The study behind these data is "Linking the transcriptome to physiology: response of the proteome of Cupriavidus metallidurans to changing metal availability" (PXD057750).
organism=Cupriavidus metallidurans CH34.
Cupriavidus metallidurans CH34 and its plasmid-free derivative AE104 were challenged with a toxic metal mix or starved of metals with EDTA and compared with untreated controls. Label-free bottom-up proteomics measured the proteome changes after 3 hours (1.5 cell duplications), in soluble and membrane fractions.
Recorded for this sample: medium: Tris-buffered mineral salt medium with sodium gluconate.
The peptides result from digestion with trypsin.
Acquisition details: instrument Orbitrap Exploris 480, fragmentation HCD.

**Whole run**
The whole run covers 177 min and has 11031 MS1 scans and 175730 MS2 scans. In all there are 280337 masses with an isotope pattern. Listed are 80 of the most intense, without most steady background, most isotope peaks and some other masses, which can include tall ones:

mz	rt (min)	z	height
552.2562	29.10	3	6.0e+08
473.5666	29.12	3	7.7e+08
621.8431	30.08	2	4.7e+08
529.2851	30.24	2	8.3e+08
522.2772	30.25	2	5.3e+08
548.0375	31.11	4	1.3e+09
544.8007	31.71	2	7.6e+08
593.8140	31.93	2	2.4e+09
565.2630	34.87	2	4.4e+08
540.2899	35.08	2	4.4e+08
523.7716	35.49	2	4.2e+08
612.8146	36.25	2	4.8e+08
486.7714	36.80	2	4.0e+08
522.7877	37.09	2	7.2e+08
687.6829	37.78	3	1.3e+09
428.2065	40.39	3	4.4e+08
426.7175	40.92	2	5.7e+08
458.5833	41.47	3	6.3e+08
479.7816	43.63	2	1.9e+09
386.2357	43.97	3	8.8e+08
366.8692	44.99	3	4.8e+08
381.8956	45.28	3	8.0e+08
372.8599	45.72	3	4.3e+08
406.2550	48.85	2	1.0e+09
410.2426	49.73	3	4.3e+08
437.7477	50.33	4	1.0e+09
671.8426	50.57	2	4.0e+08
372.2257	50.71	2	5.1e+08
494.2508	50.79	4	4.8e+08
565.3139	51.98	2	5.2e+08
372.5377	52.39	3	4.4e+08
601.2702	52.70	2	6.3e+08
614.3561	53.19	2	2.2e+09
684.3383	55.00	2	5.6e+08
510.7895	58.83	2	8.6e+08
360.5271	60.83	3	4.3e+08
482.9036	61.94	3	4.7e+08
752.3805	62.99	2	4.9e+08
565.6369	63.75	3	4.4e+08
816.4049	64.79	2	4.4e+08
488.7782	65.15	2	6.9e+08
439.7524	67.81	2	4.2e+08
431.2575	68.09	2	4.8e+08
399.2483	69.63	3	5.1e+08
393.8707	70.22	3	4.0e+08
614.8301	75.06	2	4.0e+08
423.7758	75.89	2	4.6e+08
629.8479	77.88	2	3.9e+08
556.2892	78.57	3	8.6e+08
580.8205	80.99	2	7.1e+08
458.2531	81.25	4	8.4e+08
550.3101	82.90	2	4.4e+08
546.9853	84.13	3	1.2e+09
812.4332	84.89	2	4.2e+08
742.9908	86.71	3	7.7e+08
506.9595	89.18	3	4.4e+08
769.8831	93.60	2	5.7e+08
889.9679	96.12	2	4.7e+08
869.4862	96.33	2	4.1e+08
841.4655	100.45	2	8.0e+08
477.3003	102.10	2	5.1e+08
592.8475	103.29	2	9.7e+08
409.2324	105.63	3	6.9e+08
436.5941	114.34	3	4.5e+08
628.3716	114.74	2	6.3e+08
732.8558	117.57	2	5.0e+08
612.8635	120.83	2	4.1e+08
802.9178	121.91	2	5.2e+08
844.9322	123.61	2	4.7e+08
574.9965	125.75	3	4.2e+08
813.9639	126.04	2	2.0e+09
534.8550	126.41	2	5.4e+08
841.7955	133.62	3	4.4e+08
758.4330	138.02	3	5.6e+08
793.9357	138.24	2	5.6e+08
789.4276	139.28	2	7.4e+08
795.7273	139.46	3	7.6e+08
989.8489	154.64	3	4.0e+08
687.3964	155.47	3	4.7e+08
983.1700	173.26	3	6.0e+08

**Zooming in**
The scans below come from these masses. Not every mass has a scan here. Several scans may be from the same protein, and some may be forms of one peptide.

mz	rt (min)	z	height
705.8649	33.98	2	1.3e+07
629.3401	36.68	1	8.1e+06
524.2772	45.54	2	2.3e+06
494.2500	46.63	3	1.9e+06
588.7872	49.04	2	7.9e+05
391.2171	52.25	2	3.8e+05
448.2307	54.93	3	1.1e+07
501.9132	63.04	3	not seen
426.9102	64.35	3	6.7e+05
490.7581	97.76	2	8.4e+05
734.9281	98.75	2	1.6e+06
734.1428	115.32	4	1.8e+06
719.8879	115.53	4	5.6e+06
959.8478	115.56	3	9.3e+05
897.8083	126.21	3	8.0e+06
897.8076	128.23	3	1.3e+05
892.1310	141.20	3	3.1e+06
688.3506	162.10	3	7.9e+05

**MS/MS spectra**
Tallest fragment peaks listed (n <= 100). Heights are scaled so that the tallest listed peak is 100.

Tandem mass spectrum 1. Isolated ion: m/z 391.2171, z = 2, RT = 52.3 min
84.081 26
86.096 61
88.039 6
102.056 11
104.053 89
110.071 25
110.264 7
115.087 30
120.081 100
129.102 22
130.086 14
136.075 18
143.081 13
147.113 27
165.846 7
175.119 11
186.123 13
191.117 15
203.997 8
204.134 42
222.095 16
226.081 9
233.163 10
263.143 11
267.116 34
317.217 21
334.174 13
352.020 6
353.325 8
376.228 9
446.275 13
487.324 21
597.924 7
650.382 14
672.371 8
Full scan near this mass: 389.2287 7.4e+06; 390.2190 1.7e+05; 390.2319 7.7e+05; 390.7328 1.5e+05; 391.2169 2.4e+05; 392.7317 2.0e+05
Sequence: MYGLIGK
Confidence: 0.99
Source protein: ABM domain-containing protein (Rmet_4656, Q1LEA8)
Assignments: 147.113 -> y1; 204.134 -> y2; 317.217 -> y3; 487.324 -> y5; 650.382 -> y6; 129.102 -> y1-H2O; 130.086 -> y1-NH3; 186.123 -> y2-H2O; 267.116 -> a2; 334.174 -> internal YGL; 84.081 -> Imm-K-NH3; 86.096 -> Imm-L/I; 104.053 -> Imm-M; 136.075 -> Imm-Y

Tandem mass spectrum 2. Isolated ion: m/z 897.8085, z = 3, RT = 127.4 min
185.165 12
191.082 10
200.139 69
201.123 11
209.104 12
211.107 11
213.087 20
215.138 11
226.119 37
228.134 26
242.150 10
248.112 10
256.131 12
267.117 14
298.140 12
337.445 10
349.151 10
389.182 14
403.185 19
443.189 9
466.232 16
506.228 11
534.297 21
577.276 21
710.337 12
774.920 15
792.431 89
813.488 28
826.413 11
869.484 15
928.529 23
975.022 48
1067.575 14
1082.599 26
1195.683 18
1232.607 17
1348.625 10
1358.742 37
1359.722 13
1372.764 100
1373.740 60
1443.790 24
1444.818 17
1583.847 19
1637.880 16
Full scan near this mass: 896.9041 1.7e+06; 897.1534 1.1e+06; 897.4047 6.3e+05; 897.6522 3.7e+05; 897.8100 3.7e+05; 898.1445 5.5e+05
Sequence: QVSSVEIPDVGHAPTFVDAAQIAIAR
Confidence: 0.90
Source protein: Hydrolase, alpha/beta fold family (Rmet_1157, Q1LP83)
Assignments: 813.488 -> y8; 928.529 -> y9; 1372.764 -> y13; 1443.790 -> y14; 1637.880 -> y16; 975.022 -> y19 2+; 228.134 -> b2; 211.107 -> b2-NH3; 298.140 -> b3-NH3; 200.139 -> a2; 403.185 -> internal SSVE; 577.276 -> internal PDVGHA

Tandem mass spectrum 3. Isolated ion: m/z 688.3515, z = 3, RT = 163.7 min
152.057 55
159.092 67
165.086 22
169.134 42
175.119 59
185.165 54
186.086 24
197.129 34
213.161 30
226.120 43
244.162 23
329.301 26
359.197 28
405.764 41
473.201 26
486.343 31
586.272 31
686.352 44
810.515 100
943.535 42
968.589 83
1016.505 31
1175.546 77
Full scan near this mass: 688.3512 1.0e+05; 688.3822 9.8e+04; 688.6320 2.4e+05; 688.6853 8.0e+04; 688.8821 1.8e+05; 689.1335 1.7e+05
Sequence: unidentified

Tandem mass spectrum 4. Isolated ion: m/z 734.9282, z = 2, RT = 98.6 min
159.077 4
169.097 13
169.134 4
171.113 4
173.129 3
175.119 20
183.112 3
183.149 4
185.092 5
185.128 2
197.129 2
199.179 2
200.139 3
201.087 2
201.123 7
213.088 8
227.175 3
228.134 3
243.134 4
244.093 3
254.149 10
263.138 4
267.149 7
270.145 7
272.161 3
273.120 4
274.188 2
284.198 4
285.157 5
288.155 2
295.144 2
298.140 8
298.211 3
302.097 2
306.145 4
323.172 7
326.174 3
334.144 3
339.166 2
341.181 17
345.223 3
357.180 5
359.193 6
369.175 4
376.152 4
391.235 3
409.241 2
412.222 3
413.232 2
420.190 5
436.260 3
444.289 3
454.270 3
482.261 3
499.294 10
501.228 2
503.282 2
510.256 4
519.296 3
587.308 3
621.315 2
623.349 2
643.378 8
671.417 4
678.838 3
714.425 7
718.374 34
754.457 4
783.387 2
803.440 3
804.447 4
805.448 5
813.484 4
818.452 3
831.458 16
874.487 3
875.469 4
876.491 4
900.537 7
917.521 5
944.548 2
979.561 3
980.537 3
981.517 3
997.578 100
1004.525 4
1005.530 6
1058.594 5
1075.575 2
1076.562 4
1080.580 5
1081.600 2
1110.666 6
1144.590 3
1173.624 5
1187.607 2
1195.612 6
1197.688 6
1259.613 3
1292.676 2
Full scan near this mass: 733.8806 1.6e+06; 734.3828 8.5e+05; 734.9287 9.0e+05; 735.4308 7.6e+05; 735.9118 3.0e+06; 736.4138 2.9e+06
Sequence: ASLSLPSVQQAIVR
Confidence: 0.99
Source protein: ABM domain-containing protein (Rmet_4656, Q1LEA8)
Assignments: 175.119 -> y1; 274.188 -> y2; 714.425 -> y6; 900.537 -> y8; 997.578 -> y9; 499.294 -> y9 2+; 1110.666 -> y10; 1197.688 -> y11; 159.077 -> b2; 272.161 -> b3; 359.193 -> b4; 979.561 -> y9-H2O; 254.149 -> b3-H2O; 341.181 -> b4-H2O; 454.270 -> b5-H2O; 270.145 -> internal SLS-H2O; 284.198 -> internal AIV; 288.155 -> internal SLS; 412.222 -> internal PSVQ
Looks chimeric with: FFPAEAAGGVQMLK, 2+, precursor 733.38. Ions: 295.144 -> b2; 391.235 -> y3; 519.296 -> y4; 803.440 -> y8; 874.487 -> y9

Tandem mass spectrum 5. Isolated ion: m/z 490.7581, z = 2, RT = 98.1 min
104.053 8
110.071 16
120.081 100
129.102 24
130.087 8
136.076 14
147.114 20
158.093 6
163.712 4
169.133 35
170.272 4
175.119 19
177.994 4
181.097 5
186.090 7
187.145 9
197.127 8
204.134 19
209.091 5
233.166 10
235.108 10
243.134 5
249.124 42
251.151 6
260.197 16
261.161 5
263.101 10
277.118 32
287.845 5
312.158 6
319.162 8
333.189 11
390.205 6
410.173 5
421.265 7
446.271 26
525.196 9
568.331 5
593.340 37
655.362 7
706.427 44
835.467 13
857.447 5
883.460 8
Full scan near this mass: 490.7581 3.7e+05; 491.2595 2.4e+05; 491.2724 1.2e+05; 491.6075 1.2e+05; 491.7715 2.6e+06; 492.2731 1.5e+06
Sequence: no confident match

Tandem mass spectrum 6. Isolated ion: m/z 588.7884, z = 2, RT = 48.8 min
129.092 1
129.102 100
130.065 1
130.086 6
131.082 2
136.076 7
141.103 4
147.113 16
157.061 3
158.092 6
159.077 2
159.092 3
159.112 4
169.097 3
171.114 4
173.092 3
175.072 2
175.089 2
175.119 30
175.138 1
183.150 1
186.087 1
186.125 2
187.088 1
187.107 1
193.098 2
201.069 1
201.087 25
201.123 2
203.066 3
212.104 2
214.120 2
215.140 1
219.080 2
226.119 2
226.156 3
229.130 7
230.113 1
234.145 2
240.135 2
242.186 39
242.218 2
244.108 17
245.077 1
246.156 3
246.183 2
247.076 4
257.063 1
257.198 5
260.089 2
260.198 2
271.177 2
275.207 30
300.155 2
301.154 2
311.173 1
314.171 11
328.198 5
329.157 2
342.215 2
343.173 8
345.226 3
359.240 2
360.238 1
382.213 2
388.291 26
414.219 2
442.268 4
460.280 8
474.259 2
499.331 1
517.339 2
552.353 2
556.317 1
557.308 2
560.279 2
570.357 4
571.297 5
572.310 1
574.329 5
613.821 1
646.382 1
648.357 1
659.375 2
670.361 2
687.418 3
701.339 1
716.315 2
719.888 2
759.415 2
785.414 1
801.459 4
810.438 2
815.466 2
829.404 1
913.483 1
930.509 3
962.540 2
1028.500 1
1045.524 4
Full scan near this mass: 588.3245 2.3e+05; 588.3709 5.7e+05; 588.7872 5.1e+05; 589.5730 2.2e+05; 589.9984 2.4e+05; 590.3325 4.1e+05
Sequence: MDENLNTLAR
Confidence: 0.99
Source protein: DUF465 domain-containing protein (Rmet_1234, Q1LP06)
Assignments: 175.119 -> y1; 246.156 -> y2; 359.240 -> y3; 460.280 -> y4; 574.329 -> y5; 687.418 -> y6; 801.459 -> y7; 930.509 -> y8; 1045.524 -> y9; 247.076 -> b2; 158.092 -> y1-NH3; 229.130 -> y2-NH3; 342.215 -> y3-NH3; 556.317 -> y5-H2O; 557.308 -> y5-NH3; 913.483 -> y8-NH3; 1028.500 -> y9-NH3; 219.080 -> a2

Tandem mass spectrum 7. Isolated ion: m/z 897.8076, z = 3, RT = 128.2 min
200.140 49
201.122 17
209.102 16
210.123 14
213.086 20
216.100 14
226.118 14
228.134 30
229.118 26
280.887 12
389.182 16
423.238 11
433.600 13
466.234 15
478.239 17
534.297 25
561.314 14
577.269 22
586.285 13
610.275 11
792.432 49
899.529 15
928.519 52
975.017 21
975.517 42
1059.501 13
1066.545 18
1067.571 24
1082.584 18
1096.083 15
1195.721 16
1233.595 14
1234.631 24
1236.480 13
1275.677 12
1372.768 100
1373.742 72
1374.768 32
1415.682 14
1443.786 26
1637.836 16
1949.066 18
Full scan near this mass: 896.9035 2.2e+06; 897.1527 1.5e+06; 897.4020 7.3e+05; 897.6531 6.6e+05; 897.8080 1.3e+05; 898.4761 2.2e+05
Same precursor as scan 2. The peaks in common include scan 2's b2, y9, y13, y14 and y19 2+.
Sequence: QVSSVEIPDVGHAPTFVDAAQIAIAR
Confidence: 0.60
Source protein: Hydrolase, alpha/beta fold family (Rmet_1157, Q1LP83), if the peptide is right
Assignments: 928.519 -> y9; 1372.768 -> y13; 1443.786 -> y14; 975.017 -> y19 2+; 1096.083 -> y21 2+; 228.134 -> b2; 210.123 -> b2-H2O; 200.140 -> a2; 577.269 -> internal PDVGHA; 975.517 -> y19 2+ M+1

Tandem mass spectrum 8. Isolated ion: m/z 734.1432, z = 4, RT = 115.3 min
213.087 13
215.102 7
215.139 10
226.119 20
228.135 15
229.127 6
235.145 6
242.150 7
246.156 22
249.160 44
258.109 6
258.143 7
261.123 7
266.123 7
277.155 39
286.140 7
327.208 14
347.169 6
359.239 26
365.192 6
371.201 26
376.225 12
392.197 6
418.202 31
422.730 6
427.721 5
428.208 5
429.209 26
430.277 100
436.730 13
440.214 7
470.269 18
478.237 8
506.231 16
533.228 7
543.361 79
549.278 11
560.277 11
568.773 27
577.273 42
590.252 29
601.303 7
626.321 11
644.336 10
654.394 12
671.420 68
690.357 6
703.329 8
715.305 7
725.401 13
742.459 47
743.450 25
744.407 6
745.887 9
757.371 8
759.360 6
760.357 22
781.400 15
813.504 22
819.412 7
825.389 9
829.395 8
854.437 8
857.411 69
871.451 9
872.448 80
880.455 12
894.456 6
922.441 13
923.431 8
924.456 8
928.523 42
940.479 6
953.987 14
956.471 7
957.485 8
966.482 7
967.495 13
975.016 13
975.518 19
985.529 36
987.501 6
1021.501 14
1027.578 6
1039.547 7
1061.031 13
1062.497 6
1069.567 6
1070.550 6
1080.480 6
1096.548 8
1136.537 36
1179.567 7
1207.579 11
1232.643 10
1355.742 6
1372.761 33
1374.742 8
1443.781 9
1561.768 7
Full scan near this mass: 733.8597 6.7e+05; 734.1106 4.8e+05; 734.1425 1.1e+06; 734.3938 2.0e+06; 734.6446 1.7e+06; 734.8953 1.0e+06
Relative to scan 2, this peptide measures about 242.14 Da heavier. Recurring here: scan 2's y8, y9, y13, y14 and y19 2+. Moved by the same mass: scan 2's b2 to 470.269 (b4 here).
Sequence: GK[+57.0215]QVSSVEIPDVGHAPTFVDAAQIAIAR
Confidence: 0.60
Other contenders: [+57.0215]-GKQVSSVEIPDVGHAPTFVDAAQIAIAR, probability 0.10
The fragments leave the site open.
Source protein: Hydrolase, alpha/beta fold family (Rmet_1157, Q1LP83), if the peptide is right
Assignments for the first candidate: 246.156 -> y2; 359.239 -> y3; 430.277 -> y4; 543.361 -> y5; 671.420 -> y6; 742.459 -> y7; 813.504 -> y8; 928.523 -> y9; 1027.578 -> y10; 1372.761 -> y13; 1443.781 -> y14; 975.016 -> y19 2+; 1232.643 -> y24 2+; 371.201 -> b3; 470.269 -> b4; 644.336 -> b6; 872.448 -> b8; 436.730 -> b8 2+; 985.529 -> b9; 745.887 -> b14 2+; 781.400 -> b15 2+; 880.455 -> b17 2+; 953.987 -> b18 2+; 1061.031 -> b20 2+; 1096.548 -> b21 2+; 229.127 -> y2-NH3; 654.394 -> y6-NH3; 1355.742 -> y13-NH3; 226.119 -> b2-NH3; 626.321 -> b6-H2O; 725.401 -> b7-H2O; 854.437 -> b8-H2O; 427.721 -> b8-H2O 2+; 428.208 -> b8-NH3 2+; 871.451 -> b17-H2O 2+; 213.087 -> internal PD; 215.102 -> internal DV; 228.135 -> internal QV; 242.150 -> internal QI; 258.109 -> internal DAA; 266.123 -> internal GHA; 286.140 -> internal VDA; 365.192 -> internal VGHA; 577.273 -> internal PDVGHA; 975.518 -> y19 2+ M+1

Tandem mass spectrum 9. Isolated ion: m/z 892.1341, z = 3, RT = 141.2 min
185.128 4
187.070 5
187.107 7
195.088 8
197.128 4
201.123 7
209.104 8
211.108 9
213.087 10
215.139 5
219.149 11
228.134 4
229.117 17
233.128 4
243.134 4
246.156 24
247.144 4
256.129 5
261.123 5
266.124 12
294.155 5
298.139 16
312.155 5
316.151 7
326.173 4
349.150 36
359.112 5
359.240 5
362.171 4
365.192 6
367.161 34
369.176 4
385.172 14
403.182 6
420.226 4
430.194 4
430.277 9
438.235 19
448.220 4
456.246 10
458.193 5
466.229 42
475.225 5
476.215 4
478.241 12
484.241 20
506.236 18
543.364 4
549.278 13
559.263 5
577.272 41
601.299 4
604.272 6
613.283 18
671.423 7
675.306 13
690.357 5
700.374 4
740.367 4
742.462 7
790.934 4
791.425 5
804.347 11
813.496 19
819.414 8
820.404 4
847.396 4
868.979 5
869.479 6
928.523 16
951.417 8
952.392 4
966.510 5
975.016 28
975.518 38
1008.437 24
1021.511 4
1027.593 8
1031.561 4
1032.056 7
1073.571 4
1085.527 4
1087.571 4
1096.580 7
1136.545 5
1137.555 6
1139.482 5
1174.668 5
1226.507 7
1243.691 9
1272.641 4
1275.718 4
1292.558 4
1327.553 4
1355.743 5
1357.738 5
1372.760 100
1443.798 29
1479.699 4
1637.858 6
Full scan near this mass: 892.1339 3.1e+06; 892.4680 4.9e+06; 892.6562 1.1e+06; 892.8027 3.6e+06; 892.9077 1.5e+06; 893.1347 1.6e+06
Against scan 2, the neutral mass is about 17.02 Da lighter. The peaks in common include scan 2's y8, y9, y13, y14, y16 and y19 2+. Shifted by that mass: that scan's b2 to 211.108.
Sequence: [-17.0265]-QVSSVEIPDVGHAPTFVDAAQIAIAR
Confidence: 0.99
Source protein: Hydrolase, alpha/beta fold family (Rmet_1157, Q1LP83)
Assignments: 246.156 -> y2; 359.240 -> y3; 430.277 -> y4; 543.364 -> y5; 671.423 -> y6; 742.462 -> y7; 813.496 -> y8; 928.523 -> y9; 1027.593 -> y10; 1174.668 -> y11; 1275.718 -> y12; 1372.760 -> y13; 1443.798 -> y14; 790.934 -> y15 2+; 1637.858 -> y16; 868.979 -> y17 2+; 975.016 -> y19 2+; 1031.561 -> y20 2+; 211.108 -> b2; 298.139 -> b3; 385.172 -> b4; 484.241 -> b5; 613.283 -> b6; 456.246 -> y9-NH3 2+; 1355.743 -> y13-NH3; 966.510 -> y19-NH3 2+; 1087.571 -> y21-NH3 2+; 367.161 -> b4-H2O; 466.229 -> b5-H2O; 185.128 -> internal IA; 187.070 -> internal DA; 187.107 -> internal VS; 195.088 -> internal GH; 201.123 -> internal VE-CO; 209.104 -> internal HA; 213.087 -> internal PD; 215.139 -> internal EI-CO; 219.149 -> internal FV-CO; 229.117 -> internal VE; 243.134 -> internal EI; 247.144 -> internal FV; 266.124 -> internal GHA; 294.155 -> internal VGH; 312.155 -> internal PDV; 316.151 -> internal SVE; 326.173 -> internal IPD; 362.171 -> internal FVD; 365.192 -> internal VGHA; 369.176 -> internal PDVG; 403.182 -> internal SSVE; 506.236 -> internal PDVGH; 577.272 -> internal PDVGHA; 869.479 -> y17 2+ M+1; 975.518 -> y19 2+ M+1; 1032.056 -> y20 2+ M+1

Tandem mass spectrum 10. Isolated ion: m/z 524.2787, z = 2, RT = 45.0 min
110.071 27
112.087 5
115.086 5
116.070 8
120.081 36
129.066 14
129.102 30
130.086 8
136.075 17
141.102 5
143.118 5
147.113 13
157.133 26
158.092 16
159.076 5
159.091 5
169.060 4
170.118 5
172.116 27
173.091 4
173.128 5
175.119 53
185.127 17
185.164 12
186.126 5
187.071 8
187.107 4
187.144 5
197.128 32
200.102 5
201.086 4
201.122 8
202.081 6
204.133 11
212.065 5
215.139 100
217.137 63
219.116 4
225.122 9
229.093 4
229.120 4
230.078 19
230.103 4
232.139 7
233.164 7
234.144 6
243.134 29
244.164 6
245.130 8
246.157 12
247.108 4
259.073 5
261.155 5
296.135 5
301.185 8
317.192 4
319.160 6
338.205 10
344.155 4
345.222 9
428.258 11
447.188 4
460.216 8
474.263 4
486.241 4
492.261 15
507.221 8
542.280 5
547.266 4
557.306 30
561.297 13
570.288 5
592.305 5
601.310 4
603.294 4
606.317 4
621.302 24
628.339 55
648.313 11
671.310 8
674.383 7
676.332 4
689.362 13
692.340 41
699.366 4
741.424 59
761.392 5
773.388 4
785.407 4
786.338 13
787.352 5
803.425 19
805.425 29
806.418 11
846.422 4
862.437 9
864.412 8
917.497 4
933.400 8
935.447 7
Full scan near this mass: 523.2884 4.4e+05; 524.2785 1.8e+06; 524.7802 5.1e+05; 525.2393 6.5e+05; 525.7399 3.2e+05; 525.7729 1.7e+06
Sequence: EILAEM[+15.9949]VAR
Confidence: 0.99
Source protein: Hydrolase, alpha/beta fold family (Rmet_1157, Q1LP83)
Assignments: 175.119 -> y1; 246.157 -> y2; 345.222 -> y3; 492.261 -> y4; 621.302 -> y5; 692.340 -> y6; 805.425 -> y7; 243.134 -> b2; 158.092 -> y1-NH3; 557.306 -> y5-CH4SO; 603.294 -> y5-H2O; 628.339 -> y6-CH4SO; 741.424 -> y7-CH4SO; 225.122 -> b2-H2O; 338.205 -> b3-H2O; 215.139 -> a2; 447.188 -> internal AEM[+15.9949]V; 112.087 -> Imm-R-NH3

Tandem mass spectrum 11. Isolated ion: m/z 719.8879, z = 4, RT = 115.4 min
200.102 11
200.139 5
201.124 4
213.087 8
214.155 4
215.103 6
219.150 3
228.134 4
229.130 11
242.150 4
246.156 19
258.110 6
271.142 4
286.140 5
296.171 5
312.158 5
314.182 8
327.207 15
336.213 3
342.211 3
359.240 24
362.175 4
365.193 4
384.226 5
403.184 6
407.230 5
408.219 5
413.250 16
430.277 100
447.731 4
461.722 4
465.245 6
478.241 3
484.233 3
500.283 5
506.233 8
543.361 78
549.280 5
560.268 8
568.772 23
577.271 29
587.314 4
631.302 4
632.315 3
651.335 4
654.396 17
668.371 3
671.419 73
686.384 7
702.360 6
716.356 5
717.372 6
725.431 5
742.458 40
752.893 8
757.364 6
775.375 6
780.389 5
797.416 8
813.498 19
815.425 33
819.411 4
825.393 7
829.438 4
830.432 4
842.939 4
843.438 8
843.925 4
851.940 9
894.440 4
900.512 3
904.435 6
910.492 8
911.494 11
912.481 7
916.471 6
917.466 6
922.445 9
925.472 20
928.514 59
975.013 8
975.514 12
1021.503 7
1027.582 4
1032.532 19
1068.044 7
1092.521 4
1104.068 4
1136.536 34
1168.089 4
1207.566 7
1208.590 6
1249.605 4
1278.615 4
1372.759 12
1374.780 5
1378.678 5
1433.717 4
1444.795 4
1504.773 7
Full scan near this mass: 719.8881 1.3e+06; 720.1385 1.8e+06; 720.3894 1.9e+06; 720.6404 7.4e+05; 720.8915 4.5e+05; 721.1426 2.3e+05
Relative to scan 2, this peptide measures about 185.12 Da heavier. Recurring here: scan 2's y8 and y13. Shifted by that mass: scan 2's b2 to 413.250 (b4 here).
Sequence: GKQVSSVEIPDVGHAPTFVDAAQIAIAR
Confidence: 0.99
Source protein: Hydrolase, alpha/beta fold family (Rmet_1157, Q1LP83)
Assignments: 246.156 -> y2; 359.240 -> y3; 430.277 -> y4; 543.361 -> y5; 671.419 -> y6; 336.213 -> y6 2+; 742.458 -> y7; 813.498 -> y8; 1027.582 -> y10; 1372.759 -> y13; 314.182 -> b3; 413.250 -> b4; 500.283 -> b5; 587.314 -> b6; 686.384 -> b7; 815.425 -> b8; 408.219 -> b8 2+; 928.514 -> b9; 717.372 -> b14 2+; 1504.773 -> b15; 752.893 -> b15 2+; 851.940 -> b17 2+; 925.472 -> b18 2+; 975.013 -> b19 2+; 1032.532 -> b20 2+; 1068.044 -> b21 2+; 229.130 -> y2-NH3; 342.211 -> y3-NH3; 654.396 -> y6-NH3; 725.431 -> y7-NH3; 296.171 -> b3-H2O; 668.371 -> b7-H2O; 797.416 -> b8-H2O; 910.492 -> b9-H2O; 842.939 -> b17-H2O 2+; 916.471 -> b18-H2O 2+; 900.512 -> a9; 200.102 -> internal AQ; 200.139 -> internal QV-CO; 213.087 -> internal PD; 214.155 -> internal QI-CO; 215.103 -> internal DV; 228.134 -> internal QV; 242.150 -> internal QI; 258.110 -> internal DAA; 271.142 -> internal AAQ; 286.140 -> internal VDA; 365.193 -> internal VGHA; 384.226 -> internal AAQI; 403.184 -> internal SSVE; 506.233 -> internal PDVGH; 560.268 -> internal PTFVD; 577.271 -> internal PDVGHA; 843.438 -> b17-H2O 2+ M+1; 975.514 -> b19 2+ M+1

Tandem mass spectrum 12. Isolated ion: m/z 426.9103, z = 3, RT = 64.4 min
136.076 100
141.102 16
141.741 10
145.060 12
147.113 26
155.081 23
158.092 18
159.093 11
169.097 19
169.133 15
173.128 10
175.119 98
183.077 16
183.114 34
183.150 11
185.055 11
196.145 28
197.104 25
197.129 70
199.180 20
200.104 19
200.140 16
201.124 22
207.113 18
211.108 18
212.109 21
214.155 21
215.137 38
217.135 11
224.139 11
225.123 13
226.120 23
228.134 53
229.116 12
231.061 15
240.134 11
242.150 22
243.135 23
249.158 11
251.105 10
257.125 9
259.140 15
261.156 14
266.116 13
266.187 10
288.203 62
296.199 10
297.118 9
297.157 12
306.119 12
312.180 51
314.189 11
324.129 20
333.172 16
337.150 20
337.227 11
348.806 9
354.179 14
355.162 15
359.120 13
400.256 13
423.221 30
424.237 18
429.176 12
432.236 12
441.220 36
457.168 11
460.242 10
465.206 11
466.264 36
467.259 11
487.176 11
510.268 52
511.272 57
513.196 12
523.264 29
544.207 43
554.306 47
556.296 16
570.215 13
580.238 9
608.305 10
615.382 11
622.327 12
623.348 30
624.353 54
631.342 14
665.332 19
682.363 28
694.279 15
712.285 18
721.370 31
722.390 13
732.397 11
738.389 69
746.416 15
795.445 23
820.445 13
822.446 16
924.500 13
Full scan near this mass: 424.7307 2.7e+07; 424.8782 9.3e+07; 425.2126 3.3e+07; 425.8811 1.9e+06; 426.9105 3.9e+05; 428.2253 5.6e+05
Sequence: QIIELQIEHR
Confidence: 0.99
Source protein: DUF465 domain-containing protein (Rmet_1234, Q1LP06)
Assignments: 175.119 -> y1; 312.180 -> y2; 441.220 -> y3; 554.306 -> y4; 682.363 -> y5; 795.445 -> y6; 242.150 -> b2; 158.092 -> y1-NH3; 212.109 -> y3-H2O 2+; 665.332 -> y5-NH3; 333.172 -> y5-NH3 2+; 224.139 -> b2-H2O; 225.123 -> b2-NH3; 337.227 -> b3-H2O; 466.264 -> b4-H2O; 214.155 -> a2

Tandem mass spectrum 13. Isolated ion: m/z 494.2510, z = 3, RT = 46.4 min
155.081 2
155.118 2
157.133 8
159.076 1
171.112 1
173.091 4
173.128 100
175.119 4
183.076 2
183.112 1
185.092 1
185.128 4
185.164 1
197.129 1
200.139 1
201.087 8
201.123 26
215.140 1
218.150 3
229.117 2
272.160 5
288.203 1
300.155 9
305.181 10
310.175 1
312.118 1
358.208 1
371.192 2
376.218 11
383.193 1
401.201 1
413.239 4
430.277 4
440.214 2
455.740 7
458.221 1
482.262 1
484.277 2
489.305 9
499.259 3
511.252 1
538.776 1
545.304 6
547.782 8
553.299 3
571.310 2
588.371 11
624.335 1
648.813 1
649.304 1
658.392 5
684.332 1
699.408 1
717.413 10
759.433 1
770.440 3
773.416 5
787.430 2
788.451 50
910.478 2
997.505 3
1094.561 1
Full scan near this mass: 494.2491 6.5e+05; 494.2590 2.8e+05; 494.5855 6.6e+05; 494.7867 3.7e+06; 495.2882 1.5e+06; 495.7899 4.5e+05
Sequence: LASDPSHDELQLR
Confidence: 0.98
Source protein: DUF465 domain-containing protein (Rmet_1234, Q1LP06)
Assignments: 175.119 -> y1; 288.203 -> y2; 658.392 -> y5; 773.416 -> y6; 910.478 -> y7; 455.740 -> y7 2+; 997.505 -> y8; 499.259 -> y8 2+; 1094.561 -> y9; 547.782 -> y9 2+; 648.813 -> y11 2+; 684.332 -> y12 2+; 185.128 -> b2; 272.160 -> b3; 538.776 -> y9-H2O 2+; 157.133 -> a2
Looks chimeric with: TVAEVIASAK, 2+, precursor 494.79. Ions: 201.123 -> b2; 218.150 -> y2; 305.181 -> y3; 376.218 -> y4; 401.201 -> b4; 489.305 -> y5; 588.371 -> y6; 717.413 -> y7; 788.451 -> y8

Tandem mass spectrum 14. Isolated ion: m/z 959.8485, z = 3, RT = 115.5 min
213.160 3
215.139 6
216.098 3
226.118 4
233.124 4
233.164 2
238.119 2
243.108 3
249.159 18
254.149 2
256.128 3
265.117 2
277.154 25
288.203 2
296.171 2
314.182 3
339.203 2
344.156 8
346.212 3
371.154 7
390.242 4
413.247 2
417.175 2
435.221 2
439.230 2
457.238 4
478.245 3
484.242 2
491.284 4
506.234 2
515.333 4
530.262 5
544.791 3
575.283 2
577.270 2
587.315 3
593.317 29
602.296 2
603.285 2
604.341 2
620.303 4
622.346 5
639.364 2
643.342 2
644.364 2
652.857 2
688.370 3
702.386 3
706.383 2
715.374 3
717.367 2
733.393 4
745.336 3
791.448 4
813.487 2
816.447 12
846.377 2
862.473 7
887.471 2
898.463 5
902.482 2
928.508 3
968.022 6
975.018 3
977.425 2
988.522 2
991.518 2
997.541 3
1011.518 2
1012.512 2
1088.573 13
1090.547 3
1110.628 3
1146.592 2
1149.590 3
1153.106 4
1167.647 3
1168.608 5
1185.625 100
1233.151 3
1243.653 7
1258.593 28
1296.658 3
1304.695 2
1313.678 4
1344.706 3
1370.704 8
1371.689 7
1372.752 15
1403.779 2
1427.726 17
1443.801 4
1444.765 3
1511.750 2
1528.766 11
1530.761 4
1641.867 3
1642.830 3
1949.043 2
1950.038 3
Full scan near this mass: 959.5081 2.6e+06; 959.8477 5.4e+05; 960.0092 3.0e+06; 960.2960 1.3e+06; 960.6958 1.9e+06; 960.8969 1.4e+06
Sequence: GKQVSSVEIPDVGHAPTFVDAAQIAIAR isolated at M+1
Confidence: 0.60
Source protein: Hydrolase, alpha/beta fold family (Rmet_1157, Q1LP83), if the peptide is right
Assignments: 813.487 -> y8; 1372.752 -> y13; 1443.801 -> y14; 314.182 -> b3; 413.247 -> b4; 587.315 -> b6; 928.508 -> b9; 1296.658 -> b13; 717.367 -> b14 2+; 1949.043 -> b19; 975.018 -> b19 2+; 296.171 -> b3-H2O; 1950.038 -> b19 M+1

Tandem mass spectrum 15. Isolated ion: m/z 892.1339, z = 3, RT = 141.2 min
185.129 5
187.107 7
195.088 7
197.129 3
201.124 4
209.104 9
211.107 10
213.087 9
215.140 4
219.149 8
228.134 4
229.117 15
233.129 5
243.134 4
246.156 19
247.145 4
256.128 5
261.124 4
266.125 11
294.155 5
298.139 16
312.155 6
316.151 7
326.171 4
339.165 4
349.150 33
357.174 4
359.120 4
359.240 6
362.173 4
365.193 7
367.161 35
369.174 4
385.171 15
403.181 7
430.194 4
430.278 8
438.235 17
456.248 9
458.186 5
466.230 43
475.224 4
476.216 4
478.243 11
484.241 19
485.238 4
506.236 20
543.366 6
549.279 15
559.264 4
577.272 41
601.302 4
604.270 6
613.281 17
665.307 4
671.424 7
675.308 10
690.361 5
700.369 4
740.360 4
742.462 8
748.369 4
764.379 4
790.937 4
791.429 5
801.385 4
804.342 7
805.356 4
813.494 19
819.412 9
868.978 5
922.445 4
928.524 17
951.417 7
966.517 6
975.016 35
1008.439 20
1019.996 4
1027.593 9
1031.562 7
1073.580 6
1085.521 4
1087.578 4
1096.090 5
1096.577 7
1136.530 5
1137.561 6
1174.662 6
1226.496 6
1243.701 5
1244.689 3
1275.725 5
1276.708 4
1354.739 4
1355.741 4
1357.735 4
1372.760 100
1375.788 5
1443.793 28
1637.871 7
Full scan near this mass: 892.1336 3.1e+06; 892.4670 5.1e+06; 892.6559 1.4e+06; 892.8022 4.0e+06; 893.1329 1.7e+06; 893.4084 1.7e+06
Same precursor as scan 9 and at about the same time. The peaks in common include scan 9's y12, y13, y14, y15 2+, y16, y17 2+, y19 2+ and y20 2+.
Sequence: [-17.0265]-QVSSVEIPDVGHAPTFVDAAQIAIAR
Confidence: 0.99
Source protein: Hydrolase, alpha/beta fold family (Rmet_1157, Q1LP83)
Assignments: 246.156 -> y2; 359.240 -> y3; 430.278 -> y4; 543.366 -> y5; 671.424 -> y6; 742.462 -> y7; 813.494 -> y8; 928.524 -> y9; 1027.593 -> y10; 1174.662 -> y11; 1275.725 -> y12; 1372.760 -> y13; 1443.793 -> y14; 790.937 -> y15 2+; 1637.871 -> y16; 868.978 -> y17 2+; 975.016 -> y19 2+; 1031.562 -> y20 2+; 1096.090 -> y21 2+; 211.107 -> b2; 298.139 -> b3; 385.171 -> b4; 484.241 -> b5; 613.281 -> b6; 456.248 -> y9-NH3 2+; 1354.739 -> y13-H2O; 1355.741 -> y13-NH3; 966.517 -> y19-NH3 2+; 1087.578 -> y21-NH3 2+; 367.161 -> b4-H2O; 466.230 -> b5-H2O; 922.445 -> b18-H2O 2+; 185.129 -> internal IA; 187.107 -> internal VS; 195.088 -> internal GH; 201.124 -> internal VE-CO; 209.104 -> internal HA; 213.087 -> internal PD; 215.140 -> internal EI-CO; 219.149 -> internal FV-CO; 229.117 -> internal VE; 243.134 -> internal EI; 247.145 -> internal FV; 266.125 -> internal GHA; 294.155 -> internal VGH; 312.155 -> internal PDV; 316.151 -> internal SVE; 326.171 -> internal IPD; 362.173 -> internal FVD; 365.193 -> internal VGHA; 369.174 -> internal PDVG; 403.181 -> internal SSVE; 506.236 -> internal PDVGH; 577.272 -> internal PDVGHA

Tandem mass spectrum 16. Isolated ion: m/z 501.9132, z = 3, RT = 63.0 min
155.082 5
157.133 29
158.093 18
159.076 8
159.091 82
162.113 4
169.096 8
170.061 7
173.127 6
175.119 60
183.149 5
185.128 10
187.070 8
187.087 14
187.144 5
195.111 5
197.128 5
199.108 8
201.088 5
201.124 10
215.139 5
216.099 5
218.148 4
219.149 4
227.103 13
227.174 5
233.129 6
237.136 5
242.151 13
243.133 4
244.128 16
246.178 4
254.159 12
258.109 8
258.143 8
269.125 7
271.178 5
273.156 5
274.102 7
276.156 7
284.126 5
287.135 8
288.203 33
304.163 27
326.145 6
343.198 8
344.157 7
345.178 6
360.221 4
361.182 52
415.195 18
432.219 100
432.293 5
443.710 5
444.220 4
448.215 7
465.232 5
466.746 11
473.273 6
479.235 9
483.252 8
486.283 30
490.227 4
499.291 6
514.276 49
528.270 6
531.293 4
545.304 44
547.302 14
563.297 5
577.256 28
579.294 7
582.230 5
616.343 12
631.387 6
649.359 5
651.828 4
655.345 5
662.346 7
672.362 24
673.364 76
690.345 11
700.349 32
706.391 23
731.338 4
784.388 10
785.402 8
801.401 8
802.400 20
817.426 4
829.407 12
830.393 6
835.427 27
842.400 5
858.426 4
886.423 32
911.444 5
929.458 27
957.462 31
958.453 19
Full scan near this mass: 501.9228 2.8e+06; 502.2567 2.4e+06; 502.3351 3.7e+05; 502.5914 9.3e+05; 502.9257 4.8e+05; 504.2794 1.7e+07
Sequence: unassigned
A peptide near this m/z would explain some peaks: RPPYWEGALAGER, 3+, precursor 501.26. Ions: 175.119 -> y1; 254.159 -> b2; 304.163 -> y2; 361.182 -> y3; 432.219 -> y4; 514.276 -> b4; 545.304 -> y5; 616.343 -> y6; 673.364 -> y7; 802.400 -> y8; 886.423 -> b7; 957.462 -> b8

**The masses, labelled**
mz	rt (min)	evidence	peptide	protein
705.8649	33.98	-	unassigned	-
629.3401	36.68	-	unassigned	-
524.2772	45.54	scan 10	EILAEM[+15.9949]VAR	Hydrolase, alpha/beta fold family (Q1LP83)
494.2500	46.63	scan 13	LASDPSHDELQLR	DUF465 domain-containing protein (Q1LP06)
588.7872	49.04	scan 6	MDENLNTLAR	DUF465 domain-containing protein (Q1LP06)
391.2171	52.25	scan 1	MYGLIGK	ABM domain-containing protein (Q1LEA8)
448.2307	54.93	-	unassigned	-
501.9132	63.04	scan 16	unassigned	-
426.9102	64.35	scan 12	QIIELQIEHR	DUF465 domain-containing protein (Q1LP06)
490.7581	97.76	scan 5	unassigned	-
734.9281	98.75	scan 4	ASLSLPSVQQAIVR	ABM domain-containing protein (Q1LEA8)
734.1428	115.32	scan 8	GK[+57.0215]QVSSVEIPDVGHAPTFVDAAQIAIAR (uncertain)	Hydrolase, alpha/beta fold family (Q1LP83), if the peptide is right
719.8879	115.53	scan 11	GKQVSSVEIPDVGHAPTFVDAAQIAIAR	Hydrolase, alpha/beta fold family (Q1LP83)
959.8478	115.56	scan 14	GKQVSSVEIPDVGHAPTFVDAAQIAIAR isolated at M+1 (uncertain)	Hydrolase, alpha/beta fold family (Q1LP83), if the peptide is right
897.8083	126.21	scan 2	QVSSVEIPDVGHAPTFVDAAQIAIAR	Hydrolase, alpha/beta fold family (Q1LP83)
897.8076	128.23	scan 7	QVSSVEIPDVGHAPTFVDAAQIAIAR (uncertain)	Hydrolase, alpha/beta fold family (Q1LP83), if the peptide is right
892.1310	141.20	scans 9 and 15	[-17.0265]-QVSSVEIPDVGHAPTFVDAAQIAIAR	Hydrolase, alpha/beta fold family (Q1LP83)
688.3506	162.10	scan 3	unassigned	-

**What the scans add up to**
- Scans 1 and 4: 2 peptides of ABM domain-containing protein (Rmet_4656, Q1LEA8). These scans cover residues 28-34 and 88-101 of its 126 residues.
- Scans 2, 9, 10, 11 and 15: 3 peptides of Hydrolase, alpha/beta fold family (Rmet_1157, Q1LP83). These scans cover residues 251-287 of its 293 residues. Scans 7, 8 and 14 may belong here too.
- Scans 6, 12 and 13: 3 peptides of DUF465 domain-containing protein (Rmet_1234, Q1LP06). These scans cover residues 12-31 and 40-52 of its 78 residues.